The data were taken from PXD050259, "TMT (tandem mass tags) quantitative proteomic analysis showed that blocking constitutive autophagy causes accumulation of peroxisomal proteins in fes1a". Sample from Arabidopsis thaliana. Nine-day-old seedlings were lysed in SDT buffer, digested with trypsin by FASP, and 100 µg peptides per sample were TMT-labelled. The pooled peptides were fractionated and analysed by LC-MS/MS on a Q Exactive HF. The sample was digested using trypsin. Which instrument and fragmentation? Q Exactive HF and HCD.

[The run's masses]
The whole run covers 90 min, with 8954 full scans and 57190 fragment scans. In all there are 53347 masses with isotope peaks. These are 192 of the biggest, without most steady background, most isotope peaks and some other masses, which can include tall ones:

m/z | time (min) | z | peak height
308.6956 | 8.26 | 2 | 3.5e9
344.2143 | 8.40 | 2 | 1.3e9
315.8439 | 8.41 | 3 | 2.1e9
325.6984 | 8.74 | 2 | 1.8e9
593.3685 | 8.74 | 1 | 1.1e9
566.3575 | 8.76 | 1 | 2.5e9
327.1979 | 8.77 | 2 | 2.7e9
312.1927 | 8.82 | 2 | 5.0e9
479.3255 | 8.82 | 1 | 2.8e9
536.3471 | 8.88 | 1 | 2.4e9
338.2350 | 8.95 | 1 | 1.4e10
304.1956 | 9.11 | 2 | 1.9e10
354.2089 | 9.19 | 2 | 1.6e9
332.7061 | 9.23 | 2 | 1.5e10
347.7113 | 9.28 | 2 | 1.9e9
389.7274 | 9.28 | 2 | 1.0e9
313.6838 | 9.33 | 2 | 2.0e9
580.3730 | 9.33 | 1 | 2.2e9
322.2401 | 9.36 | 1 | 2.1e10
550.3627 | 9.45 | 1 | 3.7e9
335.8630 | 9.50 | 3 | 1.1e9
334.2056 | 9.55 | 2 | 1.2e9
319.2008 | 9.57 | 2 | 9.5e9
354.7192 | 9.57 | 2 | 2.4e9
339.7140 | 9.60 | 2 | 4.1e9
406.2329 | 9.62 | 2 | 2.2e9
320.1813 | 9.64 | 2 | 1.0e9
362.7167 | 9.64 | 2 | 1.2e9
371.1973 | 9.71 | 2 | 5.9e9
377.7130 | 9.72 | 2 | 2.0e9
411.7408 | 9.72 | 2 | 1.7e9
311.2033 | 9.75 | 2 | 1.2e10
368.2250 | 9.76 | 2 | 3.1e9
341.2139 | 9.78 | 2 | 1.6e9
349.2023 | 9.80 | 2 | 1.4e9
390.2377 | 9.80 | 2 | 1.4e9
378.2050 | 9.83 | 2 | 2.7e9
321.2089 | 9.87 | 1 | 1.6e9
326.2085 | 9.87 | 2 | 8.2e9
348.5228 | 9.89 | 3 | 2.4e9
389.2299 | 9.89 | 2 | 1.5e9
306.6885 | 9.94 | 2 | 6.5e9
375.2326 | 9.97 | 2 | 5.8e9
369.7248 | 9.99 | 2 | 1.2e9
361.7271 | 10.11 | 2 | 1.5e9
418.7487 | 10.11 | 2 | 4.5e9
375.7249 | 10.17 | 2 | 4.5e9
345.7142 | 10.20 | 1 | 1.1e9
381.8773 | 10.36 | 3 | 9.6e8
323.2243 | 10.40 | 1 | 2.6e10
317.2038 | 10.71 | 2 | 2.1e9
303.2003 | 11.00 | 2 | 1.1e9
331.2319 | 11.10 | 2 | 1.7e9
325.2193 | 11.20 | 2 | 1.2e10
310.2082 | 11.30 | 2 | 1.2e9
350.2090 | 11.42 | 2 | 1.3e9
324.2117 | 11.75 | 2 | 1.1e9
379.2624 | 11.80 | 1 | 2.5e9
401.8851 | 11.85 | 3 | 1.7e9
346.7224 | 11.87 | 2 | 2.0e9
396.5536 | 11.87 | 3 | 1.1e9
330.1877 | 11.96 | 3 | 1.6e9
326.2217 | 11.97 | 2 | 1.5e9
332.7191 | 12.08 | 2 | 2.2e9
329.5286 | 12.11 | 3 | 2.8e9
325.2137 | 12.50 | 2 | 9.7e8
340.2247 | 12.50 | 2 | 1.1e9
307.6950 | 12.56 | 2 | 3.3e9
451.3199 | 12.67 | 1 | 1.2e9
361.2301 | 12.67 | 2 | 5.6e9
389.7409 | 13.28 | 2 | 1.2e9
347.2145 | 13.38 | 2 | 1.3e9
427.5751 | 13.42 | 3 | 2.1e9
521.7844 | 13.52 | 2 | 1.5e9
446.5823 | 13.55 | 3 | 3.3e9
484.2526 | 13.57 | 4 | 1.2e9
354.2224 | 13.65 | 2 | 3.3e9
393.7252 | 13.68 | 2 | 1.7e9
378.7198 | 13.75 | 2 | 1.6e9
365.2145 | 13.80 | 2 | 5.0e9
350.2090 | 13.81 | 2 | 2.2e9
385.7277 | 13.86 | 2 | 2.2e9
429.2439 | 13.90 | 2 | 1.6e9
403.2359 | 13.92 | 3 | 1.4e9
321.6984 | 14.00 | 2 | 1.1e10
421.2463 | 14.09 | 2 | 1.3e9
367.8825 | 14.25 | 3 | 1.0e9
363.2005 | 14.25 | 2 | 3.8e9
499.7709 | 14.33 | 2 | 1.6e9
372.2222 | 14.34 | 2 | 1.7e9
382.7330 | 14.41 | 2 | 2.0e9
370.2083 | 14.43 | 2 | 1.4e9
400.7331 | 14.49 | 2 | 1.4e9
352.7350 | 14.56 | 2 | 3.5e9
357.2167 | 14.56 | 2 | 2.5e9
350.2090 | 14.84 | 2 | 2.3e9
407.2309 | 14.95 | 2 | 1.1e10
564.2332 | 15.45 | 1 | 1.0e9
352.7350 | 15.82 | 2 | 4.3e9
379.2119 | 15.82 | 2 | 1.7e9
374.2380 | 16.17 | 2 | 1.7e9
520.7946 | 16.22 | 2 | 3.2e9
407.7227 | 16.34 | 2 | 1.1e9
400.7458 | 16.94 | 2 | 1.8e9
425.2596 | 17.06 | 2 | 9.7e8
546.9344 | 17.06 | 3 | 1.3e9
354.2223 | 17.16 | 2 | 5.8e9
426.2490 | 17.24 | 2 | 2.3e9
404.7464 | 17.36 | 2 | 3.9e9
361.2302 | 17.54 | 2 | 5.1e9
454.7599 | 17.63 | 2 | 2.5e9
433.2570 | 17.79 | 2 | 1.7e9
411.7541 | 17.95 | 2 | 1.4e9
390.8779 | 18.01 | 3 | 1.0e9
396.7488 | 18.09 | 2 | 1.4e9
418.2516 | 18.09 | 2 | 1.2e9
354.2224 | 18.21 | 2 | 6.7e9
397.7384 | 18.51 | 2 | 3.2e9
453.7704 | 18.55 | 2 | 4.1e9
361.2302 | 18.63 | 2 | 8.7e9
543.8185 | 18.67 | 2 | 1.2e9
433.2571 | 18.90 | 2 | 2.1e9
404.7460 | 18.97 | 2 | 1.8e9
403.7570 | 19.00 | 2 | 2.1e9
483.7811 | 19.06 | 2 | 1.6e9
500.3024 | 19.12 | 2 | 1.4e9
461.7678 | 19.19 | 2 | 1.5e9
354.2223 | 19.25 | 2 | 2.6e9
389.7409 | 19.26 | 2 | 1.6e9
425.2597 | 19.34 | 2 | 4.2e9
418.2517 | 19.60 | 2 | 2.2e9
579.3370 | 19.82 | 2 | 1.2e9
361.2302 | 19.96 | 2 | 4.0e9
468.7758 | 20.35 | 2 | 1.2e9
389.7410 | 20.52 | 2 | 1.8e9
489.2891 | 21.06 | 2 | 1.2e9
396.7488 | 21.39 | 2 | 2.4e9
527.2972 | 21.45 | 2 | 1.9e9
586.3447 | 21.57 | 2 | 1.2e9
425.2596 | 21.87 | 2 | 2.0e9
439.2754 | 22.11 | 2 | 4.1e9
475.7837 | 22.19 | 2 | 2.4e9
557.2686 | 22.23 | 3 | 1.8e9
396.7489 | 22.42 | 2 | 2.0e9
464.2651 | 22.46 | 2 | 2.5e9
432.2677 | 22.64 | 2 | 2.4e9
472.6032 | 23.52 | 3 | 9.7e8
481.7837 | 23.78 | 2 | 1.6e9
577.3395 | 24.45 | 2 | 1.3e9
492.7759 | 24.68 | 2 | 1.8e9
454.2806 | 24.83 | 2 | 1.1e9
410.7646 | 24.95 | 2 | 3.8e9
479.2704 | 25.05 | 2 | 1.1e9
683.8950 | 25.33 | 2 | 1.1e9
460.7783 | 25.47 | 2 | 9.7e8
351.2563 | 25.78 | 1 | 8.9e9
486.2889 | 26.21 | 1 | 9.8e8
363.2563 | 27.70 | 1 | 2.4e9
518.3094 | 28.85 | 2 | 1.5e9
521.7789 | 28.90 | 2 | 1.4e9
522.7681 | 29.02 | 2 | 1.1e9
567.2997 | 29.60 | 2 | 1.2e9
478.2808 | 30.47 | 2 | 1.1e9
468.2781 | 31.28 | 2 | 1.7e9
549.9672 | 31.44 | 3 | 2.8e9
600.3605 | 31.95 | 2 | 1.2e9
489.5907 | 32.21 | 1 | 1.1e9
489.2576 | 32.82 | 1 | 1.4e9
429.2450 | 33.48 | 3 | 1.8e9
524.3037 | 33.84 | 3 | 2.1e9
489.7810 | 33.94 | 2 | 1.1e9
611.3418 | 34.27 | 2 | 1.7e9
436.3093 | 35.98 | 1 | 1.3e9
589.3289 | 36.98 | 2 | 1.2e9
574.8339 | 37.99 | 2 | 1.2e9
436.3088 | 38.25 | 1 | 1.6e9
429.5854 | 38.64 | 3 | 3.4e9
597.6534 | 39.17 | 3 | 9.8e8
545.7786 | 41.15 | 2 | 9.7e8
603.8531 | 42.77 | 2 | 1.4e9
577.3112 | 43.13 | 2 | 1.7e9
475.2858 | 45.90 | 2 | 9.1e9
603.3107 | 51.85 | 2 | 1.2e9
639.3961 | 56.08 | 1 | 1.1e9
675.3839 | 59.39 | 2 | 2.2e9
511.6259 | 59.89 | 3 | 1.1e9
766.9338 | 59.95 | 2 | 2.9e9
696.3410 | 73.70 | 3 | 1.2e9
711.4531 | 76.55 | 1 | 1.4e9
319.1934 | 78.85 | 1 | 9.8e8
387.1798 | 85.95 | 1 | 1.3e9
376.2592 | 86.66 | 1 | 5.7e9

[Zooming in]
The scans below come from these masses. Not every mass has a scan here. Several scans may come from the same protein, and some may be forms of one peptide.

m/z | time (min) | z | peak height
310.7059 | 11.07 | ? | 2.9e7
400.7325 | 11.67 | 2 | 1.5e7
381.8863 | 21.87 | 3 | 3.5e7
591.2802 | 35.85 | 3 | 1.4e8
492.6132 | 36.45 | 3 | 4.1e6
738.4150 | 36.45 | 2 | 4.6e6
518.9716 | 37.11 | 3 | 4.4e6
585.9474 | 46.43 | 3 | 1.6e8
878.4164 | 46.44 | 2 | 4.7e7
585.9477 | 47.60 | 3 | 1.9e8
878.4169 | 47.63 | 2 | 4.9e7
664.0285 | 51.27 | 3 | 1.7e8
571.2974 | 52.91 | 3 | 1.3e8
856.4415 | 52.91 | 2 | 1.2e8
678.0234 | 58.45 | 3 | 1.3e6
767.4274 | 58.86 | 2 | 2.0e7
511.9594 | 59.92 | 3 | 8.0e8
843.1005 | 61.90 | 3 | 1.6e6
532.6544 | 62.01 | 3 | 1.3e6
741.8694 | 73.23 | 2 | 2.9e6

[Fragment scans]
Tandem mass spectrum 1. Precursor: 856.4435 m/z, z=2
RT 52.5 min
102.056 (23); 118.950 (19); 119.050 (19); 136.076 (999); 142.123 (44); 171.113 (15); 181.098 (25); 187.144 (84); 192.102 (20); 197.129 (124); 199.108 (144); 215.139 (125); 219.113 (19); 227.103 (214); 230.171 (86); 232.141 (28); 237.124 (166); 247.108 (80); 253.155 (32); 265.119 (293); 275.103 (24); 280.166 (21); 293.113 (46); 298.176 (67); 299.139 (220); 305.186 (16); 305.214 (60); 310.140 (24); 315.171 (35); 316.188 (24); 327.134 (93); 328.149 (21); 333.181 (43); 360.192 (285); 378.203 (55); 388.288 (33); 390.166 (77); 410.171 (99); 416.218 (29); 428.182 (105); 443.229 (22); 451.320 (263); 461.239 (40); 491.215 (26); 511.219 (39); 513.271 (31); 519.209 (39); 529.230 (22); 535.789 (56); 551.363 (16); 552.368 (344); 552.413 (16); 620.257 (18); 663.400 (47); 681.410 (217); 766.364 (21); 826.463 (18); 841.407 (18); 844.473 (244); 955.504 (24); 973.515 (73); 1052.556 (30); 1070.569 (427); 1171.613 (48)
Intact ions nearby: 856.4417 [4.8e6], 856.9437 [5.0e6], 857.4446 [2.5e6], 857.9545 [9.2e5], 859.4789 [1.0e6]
Sequence: LTYYTPEYETK(+304.21)
Assignment confidence: very strong, 99%
From: Ribulose bisphosphate carboxylase large chain (rbcL, O03042)
Ions assigned:
m/z 102.056: immonium E
m/z 136.076: immonium Y
m/z 171.113: int TP-CO
m/z 181.098: int TP-H2O
m/z 187.144: a2+
m/z 197.129: b2-H2O+
m/z 199.108: int TP
m/z 215.139: b2+
m/z 227.103: int PE
m/z 237.124: int TY-CO
m/z 247.108: int TY-H2O
m/z 265.119: int TY
m/z 275.103: int EY-H2O
m/z 293.113: int EY
m/z 299.139: int YY-CO
m/z 305.214: tag ion
m/z 310.140: int TPE-H2O
m/z 327.134: int YY
m/z 328.149: int TPE
m/z 360.192: b3-H2O+
m/z 378.203: b3+
m/z 390.166: int PEY
m/z 410.171: int TYY-H2O
m/z 428.182: int TYY
m/z 451.320: y1+
m/z 491.215: int YTPE
m/z 519.209: int PEYE
m/z 529.230: int TYYT
m/z 535.789: y6++
m/z 552.368: y2+
m/z 620.257: int PEYET
m/z 663.400: y3-H2O+
m/z 681.410: y3+
m/z 826.463: y4-H2O+
m/z 844.473: y4+
m/z 955.504: y5-H2O+
m/z 973.515: y5+
m/z 1052.556: y6-H2O+
m/z 1070.569: y6+
m/z 1171.613: y7+

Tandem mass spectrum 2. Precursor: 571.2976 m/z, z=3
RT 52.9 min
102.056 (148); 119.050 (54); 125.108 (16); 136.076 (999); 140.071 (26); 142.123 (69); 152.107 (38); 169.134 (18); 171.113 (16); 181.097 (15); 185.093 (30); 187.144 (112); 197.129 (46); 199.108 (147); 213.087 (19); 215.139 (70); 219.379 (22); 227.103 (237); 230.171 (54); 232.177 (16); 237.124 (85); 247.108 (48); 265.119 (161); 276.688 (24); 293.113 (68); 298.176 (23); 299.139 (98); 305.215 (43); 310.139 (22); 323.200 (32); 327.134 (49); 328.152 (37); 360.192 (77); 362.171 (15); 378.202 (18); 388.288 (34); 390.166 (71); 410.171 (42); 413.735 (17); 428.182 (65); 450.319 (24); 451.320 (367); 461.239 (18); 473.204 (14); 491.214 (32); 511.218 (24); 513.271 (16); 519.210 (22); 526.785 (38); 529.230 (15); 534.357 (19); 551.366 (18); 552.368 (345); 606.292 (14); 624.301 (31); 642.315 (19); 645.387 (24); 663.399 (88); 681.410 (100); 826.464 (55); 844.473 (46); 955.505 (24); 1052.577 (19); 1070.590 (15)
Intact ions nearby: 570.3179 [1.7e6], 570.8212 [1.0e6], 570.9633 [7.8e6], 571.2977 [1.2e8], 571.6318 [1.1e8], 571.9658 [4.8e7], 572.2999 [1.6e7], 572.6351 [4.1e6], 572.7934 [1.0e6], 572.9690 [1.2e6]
Same neutral mass as scan 1, at another charge and at about the same time. The peaks in common include scan 1's b2+, b3+, y1+, y2+, y3+ and y4+.
Sequence: LTYYTPEYETK(+304.21)
Assignment confidence: very strong, 99%
From: Ribulose bisphosphate carboxylase large chain (rbcL, O03042)
Ions assigned:
m/z 102.056: immonium E
m/z 136.076: immonium Y
m/z 171.113: int TP-CO
m/z 181.097: int TP-H2O
m/z 187.144: a2+
m/z 197.129: b2-H2O+
m/z 199.108: int TP
m/z 215.139: b2+
m/z 227.103: int PE
m/z 237.124: int TY-CO
m/z 247.108: int TY-H2O
m/z 265.119: int TY
m/z 276.688: y2++
m/z 293.113: int EY
m/z 299.139: int YY-CO
m/z 305.215: tag ion
m/z 310.139: int TPE-H2O
m/z 327.134: int YY
m/z 328.152: int TPE
m/z 360.192: b3-H2O+
m/z 362.171: int YTP
m/z 378.202: b3+
m/z 390.166: int PEY
m/z 410.171: int TYY-H2O
m/z 413.735: y4-H2O++
m/z 428.182: int TYY
m/z 451.320: y1+
m/z 491.214: int YTPE
m/z 519.210: int PEYE
m/z 526.785: y6-H2O++
m/z 529.230: int TYYT
m/z 534.357: y2-H2O+
m/z 552.368: y2+
m/z 624.301: b5-H2O+
m/z 642.315: b5+
m/z 663.399: y3-H2O+
m/z 681.410: y3+
m/z 826.464: y4-H2O+
m/z 844.473: y4+
m/z 955.505: y5-H2O+

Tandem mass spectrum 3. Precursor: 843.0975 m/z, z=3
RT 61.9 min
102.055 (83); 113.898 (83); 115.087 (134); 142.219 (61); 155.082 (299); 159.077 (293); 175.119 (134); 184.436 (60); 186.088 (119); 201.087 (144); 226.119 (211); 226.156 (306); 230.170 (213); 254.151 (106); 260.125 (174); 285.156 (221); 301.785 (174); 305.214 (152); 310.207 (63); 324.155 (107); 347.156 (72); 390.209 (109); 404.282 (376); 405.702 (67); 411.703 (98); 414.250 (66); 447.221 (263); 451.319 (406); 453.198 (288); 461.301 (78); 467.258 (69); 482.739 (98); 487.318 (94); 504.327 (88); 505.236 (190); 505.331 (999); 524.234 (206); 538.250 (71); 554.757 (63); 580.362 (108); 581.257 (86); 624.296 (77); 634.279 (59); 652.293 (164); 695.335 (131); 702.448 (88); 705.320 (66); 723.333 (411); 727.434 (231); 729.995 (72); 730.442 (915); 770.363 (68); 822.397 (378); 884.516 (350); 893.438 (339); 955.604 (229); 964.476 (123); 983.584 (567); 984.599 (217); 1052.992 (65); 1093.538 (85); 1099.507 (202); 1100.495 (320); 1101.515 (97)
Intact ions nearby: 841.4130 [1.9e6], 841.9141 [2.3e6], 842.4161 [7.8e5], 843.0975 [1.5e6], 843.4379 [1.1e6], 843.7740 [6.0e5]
Sequence: (+304.21)-VTPQPGVPPEEAGAAVAAESSTGT
Assignment confidence: strong, 90%
From: Ribulose bisphosphate carboxylase large chain (rbcL, O03042)
Ions assigned:
m/z 102.055: y1-H2O+
m/z 159.077: y2-H2O+
m/z 254.151: int PGV
m/z 260.125: y3-H2O+
m/z 305.214: tag ion
m/z 324.155: int PPE
m/z 347.156: y4-H2O+
m/z 404.282: b1+
m/z 453.198: int PPEE
m/z 487.318: b2-H2O+
m/z 505.331: b2+
m/z 524.234: int PPEEA
m/z 581.257: int PPEEAG
m/z 702.448: a4+
m/z 730.442: b4+
m/z 884.516: b6+
m/z 983.584: b7+

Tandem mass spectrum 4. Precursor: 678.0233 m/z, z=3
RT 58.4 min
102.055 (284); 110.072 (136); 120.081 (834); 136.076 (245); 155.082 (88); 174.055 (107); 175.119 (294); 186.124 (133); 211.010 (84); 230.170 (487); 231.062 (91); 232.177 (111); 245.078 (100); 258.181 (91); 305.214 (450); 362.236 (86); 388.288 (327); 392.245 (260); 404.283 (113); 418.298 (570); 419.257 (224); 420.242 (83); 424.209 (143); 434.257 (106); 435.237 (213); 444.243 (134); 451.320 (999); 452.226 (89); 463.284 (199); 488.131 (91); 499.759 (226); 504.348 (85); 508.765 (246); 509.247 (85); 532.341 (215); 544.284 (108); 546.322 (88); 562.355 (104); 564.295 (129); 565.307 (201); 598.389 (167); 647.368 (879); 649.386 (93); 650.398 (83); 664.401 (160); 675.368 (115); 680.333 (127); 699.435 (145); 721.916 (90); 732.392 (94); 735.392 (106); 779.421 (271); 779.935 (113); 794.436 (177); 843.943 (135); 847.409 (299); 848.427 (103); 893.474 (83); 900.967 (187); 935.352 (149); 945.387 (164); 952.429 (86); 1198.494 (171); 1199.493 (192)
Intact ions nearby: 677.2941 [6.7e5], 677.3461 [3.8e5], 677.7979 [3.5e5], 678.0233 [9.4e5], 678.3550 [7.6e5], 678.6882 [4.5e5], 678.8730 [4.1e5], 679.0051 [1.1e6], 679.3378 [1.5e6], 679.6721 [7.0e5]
Sequence: (+304.21)-GGLDFTK(+304.21)DDENVN
Assignment confidence: very strong, 99%
From: Ribulose bisphosphate carboxylase large chain (rbcL, O03042)
Ions assigned:
m/z 102.055: immonium E
m/z 120.081: immonium F
m/z 305.214: tag ion
m/z 362.236: b1+
m/z 419.257: b2+
m/z 504.348: a3+
m/z 532.341: b3+
m/z 647.368: b4+
m/z 649.386: int TK(+304.21)D
m/z 664.401: b7++
m/z 721.916: b8++
m/z 779.421: b9++
m/z 794.436: b5+
m/z 843.943: b10++
m/z 900.967: b11++

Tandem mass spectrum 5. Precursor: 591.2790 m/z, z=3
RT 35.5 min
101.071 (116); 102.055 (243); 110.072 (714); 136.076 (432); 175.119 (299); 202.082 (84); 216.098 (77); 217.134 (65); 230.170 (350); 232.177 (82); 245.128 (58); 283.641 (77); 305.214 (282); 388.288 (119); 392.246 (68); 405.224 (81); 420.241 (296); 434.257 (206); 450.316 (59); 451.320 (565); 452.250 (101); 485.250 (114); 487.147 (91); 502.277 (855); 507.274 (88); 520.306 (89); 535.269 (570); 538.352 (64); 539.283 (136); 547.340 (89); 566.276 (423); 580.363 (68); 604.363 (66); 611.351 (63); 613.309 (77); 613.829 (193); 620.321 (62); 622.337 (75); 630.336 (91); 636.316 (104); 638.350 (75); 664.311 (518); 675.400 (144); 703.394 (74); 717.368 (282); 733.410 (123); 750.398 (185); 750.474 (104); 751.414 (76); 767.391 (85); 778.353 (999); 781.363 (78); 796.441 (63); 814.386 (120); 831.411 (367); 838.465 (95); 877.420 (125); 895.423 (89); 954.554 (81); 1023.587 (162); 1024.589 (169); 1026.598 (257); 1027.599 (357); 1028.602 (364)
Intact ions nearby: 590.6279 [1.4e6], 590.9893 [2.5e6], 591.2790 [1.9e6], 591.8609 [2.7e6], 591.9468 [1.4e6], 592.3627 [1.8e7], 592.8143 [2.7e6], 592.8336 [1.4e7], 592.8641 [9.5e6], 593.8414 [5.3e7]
Sequence: (+304.21)-DDENVNSQPFM(+15.99)R
Assignment confidence: very strong, 99%
From: Ribulose bisphosphate carboxylase large chain (rbcL, O03042) (or a close relative)
Ions assigned:
m/z 101.071: immonium Q
m/z 102.055: immonium E
m/z 175.119: y1+
m/z 283.641: y4++
m/z 305.214: tag ion
m/z 392.246: a1+
m/z 405.224: y3-CH4SO+
m/z 420.241: b1+
m/z 502.277: y4-CH4SO+
m/z 507.274: a2+
m/z 535.269: b2+
m/z 566.276: y4+
m/z 630.336: y5-CH4SO+
m/z 636.316: a3+
m/z 664.311: b3+
m/z 717.368: y6-CH4SO+
m/z 778.353: b4+
m/z 781.363: y6+
m/z 831.411: y7-CH4SO+
m/z 877.420: b5+

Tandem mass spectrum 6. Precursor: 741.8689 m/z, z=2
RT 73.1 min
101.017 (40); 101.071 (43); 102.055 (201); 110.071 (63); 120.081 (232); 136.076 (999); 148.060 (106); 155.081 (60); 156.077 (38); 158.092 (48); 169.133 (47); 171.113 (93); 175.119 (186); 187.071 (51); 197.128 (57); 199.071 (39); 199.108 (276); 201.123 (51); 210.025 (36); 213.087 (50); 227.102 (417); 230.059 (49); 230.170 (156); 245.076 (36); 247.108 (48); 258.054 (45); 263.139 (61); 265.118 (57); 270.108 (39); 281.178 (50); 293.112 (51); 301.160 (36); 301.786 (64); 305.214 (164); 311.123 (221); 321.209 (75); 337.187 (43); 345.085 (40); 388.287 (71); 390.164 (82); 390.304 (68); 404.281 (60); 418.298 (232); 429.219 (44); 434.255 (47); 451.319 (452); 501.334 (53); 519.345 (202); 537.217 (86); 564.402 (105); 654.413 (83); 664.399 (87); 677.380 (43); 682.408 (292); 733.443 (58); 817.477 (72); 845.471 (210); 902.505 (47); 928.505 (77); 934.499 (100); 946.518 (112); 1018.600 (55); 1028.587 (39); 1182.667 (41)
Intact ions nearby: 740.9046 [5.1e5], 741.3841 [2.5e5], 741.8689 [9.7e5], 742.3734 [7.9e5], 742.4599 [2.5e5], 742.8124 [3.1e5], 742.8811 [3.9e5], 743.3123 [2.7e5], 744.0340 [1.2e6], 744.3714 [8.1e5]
Sequence: (+304.21)-LTYYTPEYE
Assignment confidence: very strong, 99%
From: Ribulose bisphosphate carboxylase large chain (rbcL, O03042)
Ions assigned:
m/z 102.055: immonium E
m/z 136.076: immonium Y
m/z 148.060: y1+
m/z 171.113: int TP-CO
m/z 199.108: int TP
m/z 227.102: int PE
m/z 247.108: int TY-H2O
m/z 265.118: int TY
m/z 293.112: y2-H2O+
m/z 305.214: tag ion
m/z 311.123: y2+
m/z 390.164: int PEY
m/z 390.304: a1+
m/z 418.298: b1+
m/z 501.334: b2-H2O+
m/z 519.345: b2+
m/z 537.217: y4+
m/z 654.413: a3+
m/z 664.399: b3-H2O+
m/z 682.408: b3+
m/z 817.477: a4+
m/z 845.471: b4+
m/z 928.505: b5-H2O+
m/z 946.518: b5+

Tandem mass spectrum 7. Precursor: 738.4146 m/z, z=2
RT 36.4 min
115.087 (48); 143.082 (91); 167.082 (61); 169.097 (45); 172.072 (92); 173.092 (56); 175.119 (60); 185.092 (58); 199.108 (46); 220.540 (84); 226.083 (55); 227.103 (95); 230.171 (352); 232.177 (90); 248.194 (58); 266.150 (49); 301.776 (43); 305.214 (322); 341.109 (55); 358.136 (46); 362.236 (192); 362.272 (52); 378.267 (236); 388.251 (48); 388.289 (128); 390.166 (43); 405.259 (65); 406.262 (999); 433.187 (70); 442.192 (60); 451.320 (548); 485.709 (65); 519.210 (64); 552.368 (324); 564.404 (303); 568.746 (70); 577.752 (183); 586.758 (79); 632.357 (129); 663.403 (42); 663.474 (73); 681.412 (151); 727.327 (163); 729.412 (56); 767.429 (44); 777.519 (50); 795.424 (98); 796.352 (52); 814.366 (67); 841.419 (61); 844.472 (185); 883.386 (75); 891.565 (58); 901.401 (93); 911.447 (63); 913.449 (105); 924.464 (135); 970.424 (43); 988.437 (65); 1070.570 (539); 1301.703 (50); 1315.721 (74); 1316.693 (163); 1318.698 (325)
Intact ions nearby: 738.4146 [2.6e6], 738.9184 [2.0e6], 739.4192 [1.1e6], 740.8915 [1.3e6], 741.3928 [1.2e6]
Compared with scan 2, the neutral mass is about 236.06 Da lighter. Recurring here: scan 2's y1+, y2+, y3+ and y4+. Moved by the same mass: that scan's b5+ to 406.262 (b1+ here).
Sequence: (+304.21)-TPEYETK(+304.21)
Assignment confidence: very strong, 98%
From: Ribulose bisphosphate carboxylase large chain (rbcL, O03042)
Ions assigned:
m/z 199.108: int PE-CO
m/z 227.103: int PE
m/z 305.214: tag ion
m/z 378.267: a1+
m/z 390.166: int PEY
m/z 406.262: b1+
m/z 451.320: y1+
m/z 519.210: int PEYE
m/z 552.368: y2+
m/z 632.357: b3+
m/z 663.403: y3-H2O+
m/z 681.412: y3+
m/z 729.412: precursor-H2O++
m/z 767.429: a4+
m/z 795.424: b4+
m/z 844.472: y4+
m/z 924.464: b5+
m/z 1070.570: y6+

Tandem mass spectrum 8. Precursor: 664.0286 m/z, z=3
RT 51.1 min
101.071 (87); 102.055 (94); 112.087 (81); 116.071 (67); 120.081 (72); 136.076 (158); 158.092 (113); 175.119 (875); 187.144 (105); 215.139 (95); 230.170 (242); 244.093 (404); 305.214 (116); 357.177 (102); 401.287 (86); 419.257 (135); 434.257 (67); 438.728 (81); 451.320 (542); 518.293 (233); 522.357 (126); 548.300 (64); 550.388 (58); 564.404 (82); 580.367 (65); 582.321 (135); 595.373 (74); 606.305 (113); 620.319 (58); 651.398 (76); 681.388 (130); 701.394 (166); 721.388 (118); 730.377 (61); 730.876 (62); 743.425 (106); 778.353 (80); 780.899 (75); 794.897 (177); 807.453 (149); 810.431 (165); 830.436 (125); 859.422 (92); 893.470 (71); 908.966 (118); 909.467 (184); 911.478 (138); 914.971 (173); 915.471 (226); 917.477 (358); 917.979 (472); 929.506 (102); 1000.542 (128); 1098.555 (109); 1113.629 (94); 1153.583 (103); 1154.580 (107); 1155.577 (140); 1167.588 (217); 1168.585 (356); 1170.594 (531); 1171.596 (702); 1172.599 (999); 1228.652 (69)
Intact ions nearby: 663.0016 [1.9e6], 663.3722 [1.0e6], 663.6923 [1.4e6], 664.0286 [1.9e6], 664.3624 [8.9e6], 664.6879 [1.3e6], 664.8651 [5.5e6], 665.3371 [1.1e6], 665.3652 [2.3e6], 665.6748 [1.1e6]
Sequence: (+304.21)-NEGRDLAVEGNEIIR via the M+1 peak
Assignment confidence: strong, 90%
From: Ribulose bisphosphate carboxylase large chain (rbcL, O03042)
Ions assigned:
m/z 102.055: immonium E
m/z 112.087: immonium R-NH3
m/z 158.092: y1-NH3+
m/z 175.119: y1+
m/z 305.214: tag ion
m/z 357.177: int NEI
m/z 401.287: y3+
m/z 419.257: b1+
m/z 438.728: b5++
m/z 548.300: b2+
m/z 701.394: y6+
m/z 721.388: y13++
m/z 730.377: b11++
m/z 730.876: b11++ iso1
m/z 794.897: b12++
m/z 830.436: y7+
m/z 859.422: b5-NH3+
m/z 929.506: y8+
m/z 1000.542: y9+
m/z 1113.629: y10+
m/z 1228.652: y11+

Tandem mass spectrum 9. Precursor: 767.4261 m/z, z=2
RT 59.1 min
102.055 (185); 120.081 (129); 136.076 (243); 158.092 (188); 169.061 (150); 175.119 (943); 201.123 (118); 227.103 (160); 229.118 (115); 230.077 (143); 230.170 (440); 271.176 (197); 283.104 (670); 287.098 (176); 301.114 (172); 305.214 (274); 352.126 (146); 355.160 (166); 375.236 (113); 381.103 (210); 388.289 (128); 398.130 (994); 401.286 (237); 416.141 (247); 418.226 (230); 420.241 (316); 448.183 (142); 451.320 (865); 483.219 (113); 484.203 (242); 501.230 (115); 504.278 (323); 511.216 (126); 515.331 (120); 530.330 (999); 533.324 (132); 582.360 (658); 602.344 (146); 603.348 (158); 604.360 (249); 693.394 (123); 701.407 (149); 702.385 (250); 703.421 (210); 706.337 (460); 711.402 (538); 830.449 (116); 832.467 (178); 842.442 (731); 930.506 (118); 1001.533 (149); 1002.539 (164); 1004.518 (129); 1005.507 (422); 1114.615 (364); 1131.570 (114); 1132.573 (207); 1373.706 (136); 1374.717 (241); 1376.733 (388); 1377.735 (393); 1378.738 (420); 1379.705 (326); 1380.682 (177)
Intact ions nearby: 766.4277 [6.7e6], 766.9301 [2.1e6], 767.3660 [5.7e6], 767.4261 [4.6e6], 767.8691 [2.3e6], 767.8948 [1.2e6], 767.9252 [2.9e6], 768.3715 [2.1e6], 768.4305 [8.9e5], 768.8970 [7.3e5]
Sequence: (+304.21)-DLATQGNEIIR
Assignment confidence: strong, 90%
From: a variant or close relative of Ribulose bisphosphate carboxylase large chain (rbcL, O03042)
Ions assigned:
m/z 102.055: immonium E
m/z 158.092: y1-NH3+
m/z 175.119: y1+
m/z 271.176: y2-NH3+
m/z 283.104: int GNE-H2O
m/z 301.114: int GNE
m/z 305.214: tag ion
m/z 401.286: y3+
m/z 420.241: b1+
m/z 530.330: y4+
m/z 533.324: b2+
m/z 604.360: b3+
m/z 930.506: y8+
m/z 1001.533: y9+
m/z 1002.539: y9+ iso1
m/z 1004.518: b7+
m/z 1114.615: y10+

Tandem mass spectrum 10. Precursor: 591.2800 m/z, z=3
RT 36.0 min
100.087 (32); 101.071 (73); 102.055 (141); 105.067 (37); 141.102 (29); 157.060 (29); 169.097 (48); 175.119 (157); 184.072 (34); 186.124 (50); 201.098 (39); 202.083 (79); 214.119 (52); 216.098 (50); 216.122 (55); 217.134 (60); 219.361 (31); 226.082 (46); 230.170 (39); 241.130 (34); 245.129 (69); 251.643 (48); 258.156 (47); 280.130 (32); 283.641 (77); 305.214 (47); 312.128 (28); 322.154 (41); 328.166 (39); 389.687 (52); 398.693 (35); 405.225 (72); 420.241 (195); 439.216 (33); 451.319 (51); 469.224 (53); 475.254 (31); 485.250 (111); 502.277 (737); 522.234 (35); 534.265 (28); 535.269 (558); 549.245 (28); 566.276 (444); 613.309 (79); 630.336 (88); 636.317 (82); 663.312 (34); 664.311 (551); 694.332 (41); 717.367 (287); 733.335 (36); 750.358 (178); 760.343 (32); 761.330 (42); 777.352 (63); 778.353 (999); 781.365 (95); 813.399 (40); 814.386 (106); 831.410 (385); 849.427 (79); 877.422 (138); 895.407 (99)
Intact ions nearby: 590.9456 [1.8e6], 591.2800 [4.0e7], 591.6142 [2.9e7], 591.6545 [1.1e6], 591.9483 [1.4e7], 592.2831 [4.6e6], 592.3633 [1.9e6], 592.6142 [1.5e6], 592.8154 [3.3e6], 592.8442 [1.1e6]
The same precursor as scan 5. The peaks in common include scan 5's b2+, b3+, b4+, b5+, y1+, y4+, y4++ and y6+.
Sequence: (+304.21)-DDENVNSQPFM(+15.99)R
Assignment confidence: very strong, 99%
From: Ribulose bisphosphate carboxylase large chain (rbcL, O03042) (or a close relative)
Ions assigned:
m/z 101.071: immonium Q
m/z 102.055: immonium E
m/z 175.119: y1+
m/z 184.072: int NS-H2O
m/z 186.124: int NV-CO
m/z 202.083: int NS
m/z 214.119: int NV
m/z 216.098: int SQ
m/z 217.134: int PF-CO
m/z 245.129: int PF
m/z 251.643: y4-CH4SO++
m/z 258.156: y2-CH4SO+
m/z 283.641: y4++
m/z 305.214: tag ion
m/z 322.154: y2+
m/z 405.225: y3-CH4SO+
m/z 420.241: b1+
m/z 469.224: y3+
m/z 502.277: y4-CH4SO+
m/z 535.269: b2+
m/z 549.245: y4-NH3+
m/z 566.276: y4+
m/z 630.336: y5-CH4SO+
m/z 636.317: a3+
m/z 664.311: b3+
m/z 694.332: y5+
m/z 717.367: y6-CH4SO+
m/z 750.358: a4+
m/z 760.343: b4-H2O+
m/z 761.330: b4-NH3+
m/z 778.353: b4+
m/z 781.365: y6+
m/z 831.410: y7-CH4SO+
m/z 849.427: a5+
m/z 877.422: b5+
m/z 895.407: y7+

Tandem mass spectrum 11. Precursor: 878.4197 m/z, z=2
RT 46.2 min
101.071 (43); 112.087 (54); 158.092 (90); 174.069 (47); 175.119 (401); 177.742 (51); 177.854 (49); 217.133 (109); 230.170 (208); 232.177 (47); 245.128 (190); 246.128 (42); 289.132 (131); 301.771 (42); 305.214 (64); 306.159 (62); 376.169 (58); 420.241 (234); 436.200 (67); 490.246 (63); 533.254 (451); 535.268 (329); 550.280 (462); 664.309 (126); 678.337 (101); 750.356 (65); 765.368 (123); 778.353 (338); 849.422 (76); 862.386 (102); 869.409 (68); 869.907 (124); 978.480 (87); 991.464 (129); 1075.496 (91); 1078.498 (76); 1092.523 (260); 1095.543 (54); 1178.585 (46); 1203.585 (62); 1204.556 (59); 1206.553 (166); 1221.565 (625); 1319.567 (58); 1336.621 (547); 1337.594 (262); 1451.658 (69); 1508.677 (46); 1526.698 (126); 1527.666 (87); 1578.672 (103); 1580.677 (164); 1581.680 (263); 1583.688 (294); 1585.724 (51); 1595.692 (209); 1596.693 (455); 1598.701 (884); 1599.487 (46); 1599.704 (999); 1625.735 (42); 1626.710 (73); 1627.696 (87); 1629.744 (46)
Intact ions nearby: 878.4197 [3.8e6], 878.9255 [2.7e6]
Compared with scan 5, the neutral mass is about 15.99 Da lighter. Shared peaks include scan 5's b1+, b2+, b3+, b4+ and y1+. Moved by the same mass: scan 5's y4+ to 550.280, y6+ to 765.368.
Sequence: (+304.21)-DDENVNSQPFMR
Assignment confidence: very strong, 99%
From: Ribulose bisphosphate carboxylase large chain (rbcL, O03042) (or a close relative)
Ions assigned:
m/z 101.071: immonium Q
m/z 112.087: immonium R-NH3
m/z 158.092: y1-NH3+
m/z 175.119: y1+
m/z 217.133: int PF-CO
m/z 245.128: int PF
m/z 289.132: y2-NH3+
m/z 305.214: tag ion
m/z 306.159: y2+
m/z 376.169: int PFM
m/z 420.241: b1+
m/z 436.200: y3-NH3+
m/z 533.254: y4-NH3+
m/z 535.268: b2+
m/z 550.280: y4+
m/z 664.309: b3+
m/z 678.337: y5+
m/z 750.356: a4+
m/z 765.368: y6+
m/z 778.353: b4+
m/z 862.386: y7-NH3+
m/z 869.409: precursor-H2O++
m/z 869.907: precursor-NH3++
m/z 978.480: y8+
m/z 991.464: b6+
m/z 1075.496: y9-NH3+
m/z 1078.498: b7+
m/z 1092.523: y9+
m/z 1206.553: b8+
m/z 1221.565: y10+
m/z 1319.567: y11-NH3+

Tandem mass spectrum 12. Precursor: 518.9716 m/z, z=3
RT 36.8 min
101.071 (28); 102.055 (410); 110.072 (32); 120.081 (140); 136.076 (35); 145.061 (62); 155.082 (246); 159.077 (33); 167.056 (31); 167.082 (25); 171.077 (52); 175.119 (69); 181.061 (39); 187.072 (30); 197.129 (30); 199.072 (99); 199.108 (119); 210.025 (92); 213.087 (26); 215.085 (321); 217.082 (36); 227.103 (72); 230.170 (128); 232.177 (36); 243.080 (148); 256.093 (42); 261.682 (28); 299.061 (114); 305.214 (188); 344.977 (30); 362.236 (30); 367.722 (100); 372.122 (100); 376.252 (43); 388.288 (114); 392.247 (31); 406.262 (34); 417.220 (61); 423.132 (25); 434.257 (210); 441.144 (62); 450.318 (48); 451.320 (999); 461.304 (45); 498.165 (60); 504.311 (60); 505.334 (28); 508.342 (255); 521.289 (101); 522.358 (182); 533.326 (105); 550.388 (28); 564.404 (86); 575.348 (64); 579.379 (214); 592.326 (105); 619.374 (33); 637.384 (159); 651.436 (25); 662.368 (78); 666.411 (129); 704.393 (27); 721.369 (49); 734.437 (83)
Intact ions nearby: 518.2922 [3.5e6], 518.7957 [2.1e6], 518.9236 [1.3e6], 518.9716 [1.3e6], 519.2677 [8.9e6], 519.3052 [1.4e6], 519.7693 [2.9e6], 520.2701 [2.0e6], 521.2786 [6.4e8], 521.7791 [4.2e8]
Sequence: (+304.21)-AQAETGEIK(+304.21)
Assignment confidence: very strong, 99%
From: a variant or close relative of Ribulose bisphosphate carboxylase large chain (rbcL, O03042)
Ions assigned:
m/z 101.071: immonium Q
m/z 102.055: immonium E
m/z 305.214: tag ion
m/z 376.252: b1+
m/z 451.320: y1+
m/z 504.311: b2+
m/z 564.404: y2+
m/z 575.348: b3+
m/z 704.393: b4+

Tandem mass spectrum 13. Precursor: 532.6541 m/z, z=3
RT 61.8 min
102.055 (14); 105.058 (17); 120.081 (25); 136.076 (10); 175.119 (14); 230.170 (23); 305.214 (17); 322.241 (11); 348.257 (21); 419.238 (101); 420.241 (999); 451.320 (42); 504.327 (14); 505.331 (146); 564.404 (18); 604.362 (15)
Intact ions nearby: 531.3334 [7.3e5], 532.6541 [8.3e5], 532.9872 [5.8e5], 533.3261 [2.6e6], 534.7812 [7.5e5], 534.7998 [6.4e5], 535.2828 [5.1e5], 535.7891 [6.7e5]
Sequence: (+304.21)-EAVEGELLK(+304.21)
Assignment confidence: moderate, 65%
From: Vacuolar protein sorting-associated protein 51 homolog (VPS51, Q0WQ75), if the peptide is right
Ions assigned:
m/z 102.055: immonium E
m/z 305.214: tag ion
m/z 451.320: y1+
m/z 564.404: y2+
m/z 604.362: b3+

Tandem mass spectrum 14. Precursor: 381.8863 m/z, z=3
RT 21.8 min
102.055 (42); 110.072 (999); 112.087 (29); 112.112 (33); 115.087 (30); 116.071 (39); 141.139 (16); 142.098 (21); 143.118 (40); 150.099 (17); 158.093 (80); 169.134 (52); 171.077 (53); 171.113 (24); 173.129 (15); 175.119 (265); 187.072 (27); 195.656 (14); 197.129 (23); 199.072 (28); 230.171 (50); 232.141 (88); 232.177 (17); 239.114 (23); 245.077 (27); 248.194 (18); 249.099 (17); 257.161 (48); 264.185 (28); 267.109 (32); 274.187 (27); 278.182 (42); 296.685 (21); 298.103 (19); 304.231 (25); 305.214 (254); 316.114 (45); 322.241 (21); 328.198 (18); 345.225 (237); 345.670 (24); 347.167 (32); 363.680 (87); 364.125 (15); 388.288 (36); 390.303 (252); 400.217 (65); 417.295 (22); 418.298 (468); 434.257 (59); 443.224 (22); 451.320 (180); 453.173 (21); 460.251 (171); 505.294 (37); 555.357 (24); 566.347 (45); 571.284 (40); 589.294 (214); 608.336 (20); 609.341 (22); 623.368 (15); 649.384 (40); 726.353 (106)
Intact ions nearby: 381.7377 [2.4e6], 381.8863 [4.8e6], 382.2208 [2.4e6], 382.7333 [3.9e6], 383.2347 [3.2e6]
Sequence: (+304.21)-IHEDAVR
Assignment confidence: very strong, 99%
From: Vacuolar protein sorting-associated protein 51 homolog (VPS51, Q0WQ75)
Ions assigned:
m/z 102.055: immonium E
m/z 110.072: immonium H
m/z 112.087: immonium R-NH3
m/z 143.118: int AV-CO
m/z 158.093: y1-NH3+
m/z 171.113: int AV
m/z 175.119: y1+
m/z 187.072: int DA
m/z 239.114: int HE-CO
m/z 245.077: int ED
m/z 249.099: int HE-H2O
m/z 257.161: y2-NH3+
m/z 267.109: int HE
m/z 274.187: y2+
m/z 278.182: b2++
m/z 298.103: int EDA-H2O
m/z 305.214: tag ion
m/z 316.114: int EDA
m/z 328.198: y3-NH3+
m/z 345.225: y3+
m/z 363.680: y6++
m/z 390.303: a1+
m/z 400.217: b4++
m/z 418.298: b1+
m/z 443.224: y4-NH3+
m/z 453.173: int HEDA
m/z 460.251: y4+
m/z 555.357: b2+
m/z 571.284: y5-H2O+
m/z 589.294: y5+
m/z 726.353: y6+

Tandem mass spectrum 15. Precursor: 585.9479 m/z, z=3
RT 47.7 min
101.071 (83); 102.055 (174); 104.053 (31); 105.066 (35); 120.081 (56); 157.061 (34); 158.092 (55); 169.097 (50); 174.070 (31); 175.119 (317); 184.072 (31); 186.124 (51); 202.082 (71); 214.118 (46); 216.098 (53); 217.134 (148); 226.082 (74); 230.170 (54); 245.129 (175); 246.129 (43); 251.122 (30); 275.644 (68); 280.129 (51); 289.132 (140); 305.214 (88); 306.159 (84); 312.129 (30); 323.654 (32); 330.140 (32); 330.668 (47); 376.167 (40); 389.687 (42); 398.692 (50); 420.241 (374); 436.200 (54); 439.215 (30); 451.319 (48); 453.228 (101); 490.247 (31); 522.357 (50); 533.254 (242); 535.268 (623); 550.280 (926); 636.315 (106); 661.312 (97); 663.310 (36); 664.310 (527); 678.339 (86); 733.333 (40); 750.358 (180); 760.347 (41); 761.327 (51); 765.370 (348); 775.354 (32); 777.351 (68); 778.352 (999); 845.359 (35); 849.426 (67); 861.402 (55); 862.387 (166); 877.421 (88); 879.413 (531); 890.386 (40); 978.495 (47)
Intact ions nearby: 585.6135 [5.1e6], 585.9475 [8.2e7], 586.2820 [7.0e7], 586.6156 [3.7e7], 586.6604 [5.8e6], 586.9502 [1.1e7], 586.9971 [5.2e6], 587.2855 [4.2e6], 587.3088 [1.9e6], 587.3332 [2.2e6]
The same neutral mass as scan 11, at another charge, but 2 min later. The peaks in common include that scan's b2+, b3+, b4+, y1+, y2+, y4+, y5+ and y6+.
Sequence: (+304.21)-DDENVNSQPFMR
Assignment confidence: very strong, 99%
From: Ribulose bisphosphate carboxylase large chain (rbcL, O03042) (or a close relative)
Ions assigned:
m/z 101.071: immonium Q
m/z 102.055: immonium E
m/z 104.053: immonium M
m/z 120.081: immonium F
m/z 158.092: y1-NH3+
m/z 175.119: y1+
m/z 184.072: int NS-H2O
m/z 186.124: int NV-CO
m/z 202.082: int NS
m/z 214.118: int NV
m/z 216.098: int SQ
m/z 217.134: int PF-CO
m/z 245.129: int PF
m/z 275.644: y4++
m/z 289.132: y2-NH3+
m/z 305.214: tag ion
m/z 306.159: y2+
m/z 312.129: int NSQ-H2O
m/z 330.140: int NSQ
m/z 376.167: int PFM
m/z 420.241: b1+
m/z 436.200: y3-NH3+
m/z 453.228: y3+
m/z 533.254: y4-NH3+
m/z 535.268: b2+
m/z 550.280: y4+
m/z 636.315: a3+
m/z 661.312: y5-NH3+
m/z 664.310: b3+
m/z 678.339: y5+
m/z 750.358: a4+
m/z 760.347: b4-H2O+
m/z 761.327: b4-NH3+
m/z 765.370: y6+
m/z 778.352: b4+
m/z 849.426: a5+
m/z 861.402: y7-H2O+
m/z 862.387: y7-NH3+
m/z 877.421: b5+
m/z 879.413: y7+

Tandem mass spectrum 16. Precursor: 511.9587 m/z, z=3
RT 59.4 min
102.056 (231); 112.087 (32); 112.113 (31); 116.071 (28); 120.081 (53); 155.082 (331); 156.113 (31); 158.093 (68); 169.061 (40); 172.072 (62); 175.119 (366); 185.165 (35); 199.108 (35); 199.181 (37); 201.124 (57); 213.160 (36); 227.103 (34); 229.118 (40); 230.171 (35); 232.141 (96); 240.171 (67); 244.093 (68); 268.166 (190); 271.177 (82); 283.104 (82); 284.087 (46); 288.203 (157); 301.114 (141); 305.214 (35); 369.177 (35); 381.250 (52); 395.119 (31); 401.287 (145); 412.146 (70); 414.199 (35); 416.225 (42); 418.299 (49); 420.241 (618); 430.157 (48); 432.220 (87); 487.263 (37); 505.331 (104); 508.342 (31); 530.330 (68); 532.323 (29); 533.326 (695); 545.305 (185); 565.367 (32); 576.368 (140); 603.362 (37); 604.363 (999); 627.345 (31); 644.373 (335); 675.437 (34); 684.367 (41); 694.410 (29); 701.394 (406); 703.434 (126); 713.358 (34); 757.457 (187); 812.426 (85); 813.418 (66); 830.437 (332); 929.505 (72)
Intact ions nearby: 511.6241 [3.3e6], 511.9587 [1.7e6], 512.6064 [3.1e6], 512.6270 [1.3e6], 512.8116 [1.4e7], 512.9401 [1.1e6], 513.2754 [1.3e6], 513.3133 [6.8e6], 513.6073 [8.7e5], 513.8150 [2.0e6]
Sequence: (+304.21)-DLAVEGNEIIR via the M+1 peak
Assignment confidence: strong, 90%
From: Ribulose bisphosphate carboxylase large chain (rbcL, O03042)
Ions assigned:
m/z 102.056: immonium E
m/z 112.087: immonium R-NH3
m/z 158.093: y1-NH3+
m/z 172.072: int GN
m/z 175.119: y1+
m/z 201.124: int VE-CO
m/z 229.118: int VE
m/z 244.093: int NE
m/z 271.177: y2-NH3+
m/z 283.104: int EGN-H2O
m/z 288.203: y2+
m/z 301.114: int EGN
m/z 305.214: tag ion
m/z 401.287: y3+
m/z 414.199: int GNEI
m/z 420.241: b1+
m/z 430.157: int EGNE
m/z 505.331: a2+
m/z 530.330: y4+
m/z 533.326: b2+
m/z 576.368: a3+
m/z 604.363: b3+
m/z 627.345: y5-NH3+
m/z 644.373: y5+
m/z 675.437: a4+
m/z 684.367: y6-NH3+
m/z 701.394: y6+
m/z 703.434: b4+
m/z 812.426: y7-H2O+
m/z 830.437: y7+
m/z 929.505: y8+
Probably mixed in: (+304.21)-LFEEPEAPGSR/3 at m/z 512.61, with y4+ 416.225, y5+ 487.263, b2+ 565.367, b3+ 694.410, y7+ 713.358

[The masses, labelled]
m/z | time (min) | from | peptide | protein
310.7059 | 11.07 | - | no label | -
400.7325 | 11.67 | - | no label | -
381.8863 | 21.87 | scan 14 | (+304.21)-IHEDAVR | VPS51
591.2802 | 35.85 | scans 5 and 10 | (+304.21)-DDENVNSQPFM(+15.99)R | rbcL (or a close relative)
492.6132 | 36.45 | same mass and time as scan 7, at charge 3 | (+304.21)-TPEYETK(+304.21) | rbcL
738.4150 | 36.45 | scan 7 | (+304.21)-TPEYETK(+304.21) | rbcL
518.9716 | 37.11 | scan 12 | (+304.21)-AQAETGEIK(+304.21) | a variant or close relative of rbcL
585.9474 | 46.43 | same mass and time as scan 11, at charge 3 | (+304.21)-DDENVNSQPFMR | rbcL (or a close relative)
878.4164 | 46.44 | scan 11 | (+304.21)-DDENVNSQPFMR | rbcL (or a close relative)
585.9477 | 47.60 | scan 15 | (+304.21)-DDENVNSQPFMR | rbcL (or a close relative)
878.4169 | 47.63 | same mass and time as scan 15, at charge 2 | (+304.21)-DDENVNSQPFMR | rbcL (or a close relative)
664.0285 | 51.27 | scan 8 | (+304.21)-NEGRDLAVEGNEIIR via the M+1 peak | rbcL
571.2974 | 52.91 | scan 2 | LTYYTPEYETK(+304.21) | rbcL
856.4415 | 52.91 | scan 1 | LTYYTPEYETK(+304.21) | rbcL
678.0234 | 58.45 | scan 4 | (+304.21)-GGLDFTK(+304.21)DDENVN | rbcL
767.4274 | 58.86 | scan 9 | (+304.21)-DLATQGNEIIR | a variant or close relative of rbcL
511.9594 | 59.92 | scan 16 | (+304.21)-DLAVEGNEIIR via the M+1 peak | rbcL
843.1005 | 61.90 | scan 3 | (+304.21)-VTPQPGVPPEEAGAAVAAESSTGT | rbcL
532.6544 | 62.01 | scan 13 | (+304.21)-EAVEGELLK(+304.21) (uncertain) | VPS51, if the peptide is right
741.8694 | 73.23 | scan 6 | (+304.21)-LTYYTPEYE | rbcL

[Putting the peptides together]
- Scans 1, 2, 3, 4, 5, 6, 7, 8, 9, 10, 11, 12, 15 and 16: 10 peptides of Ribulose bisphosphate carboxylase large chain (rbcL, O03042) or of its close relatives.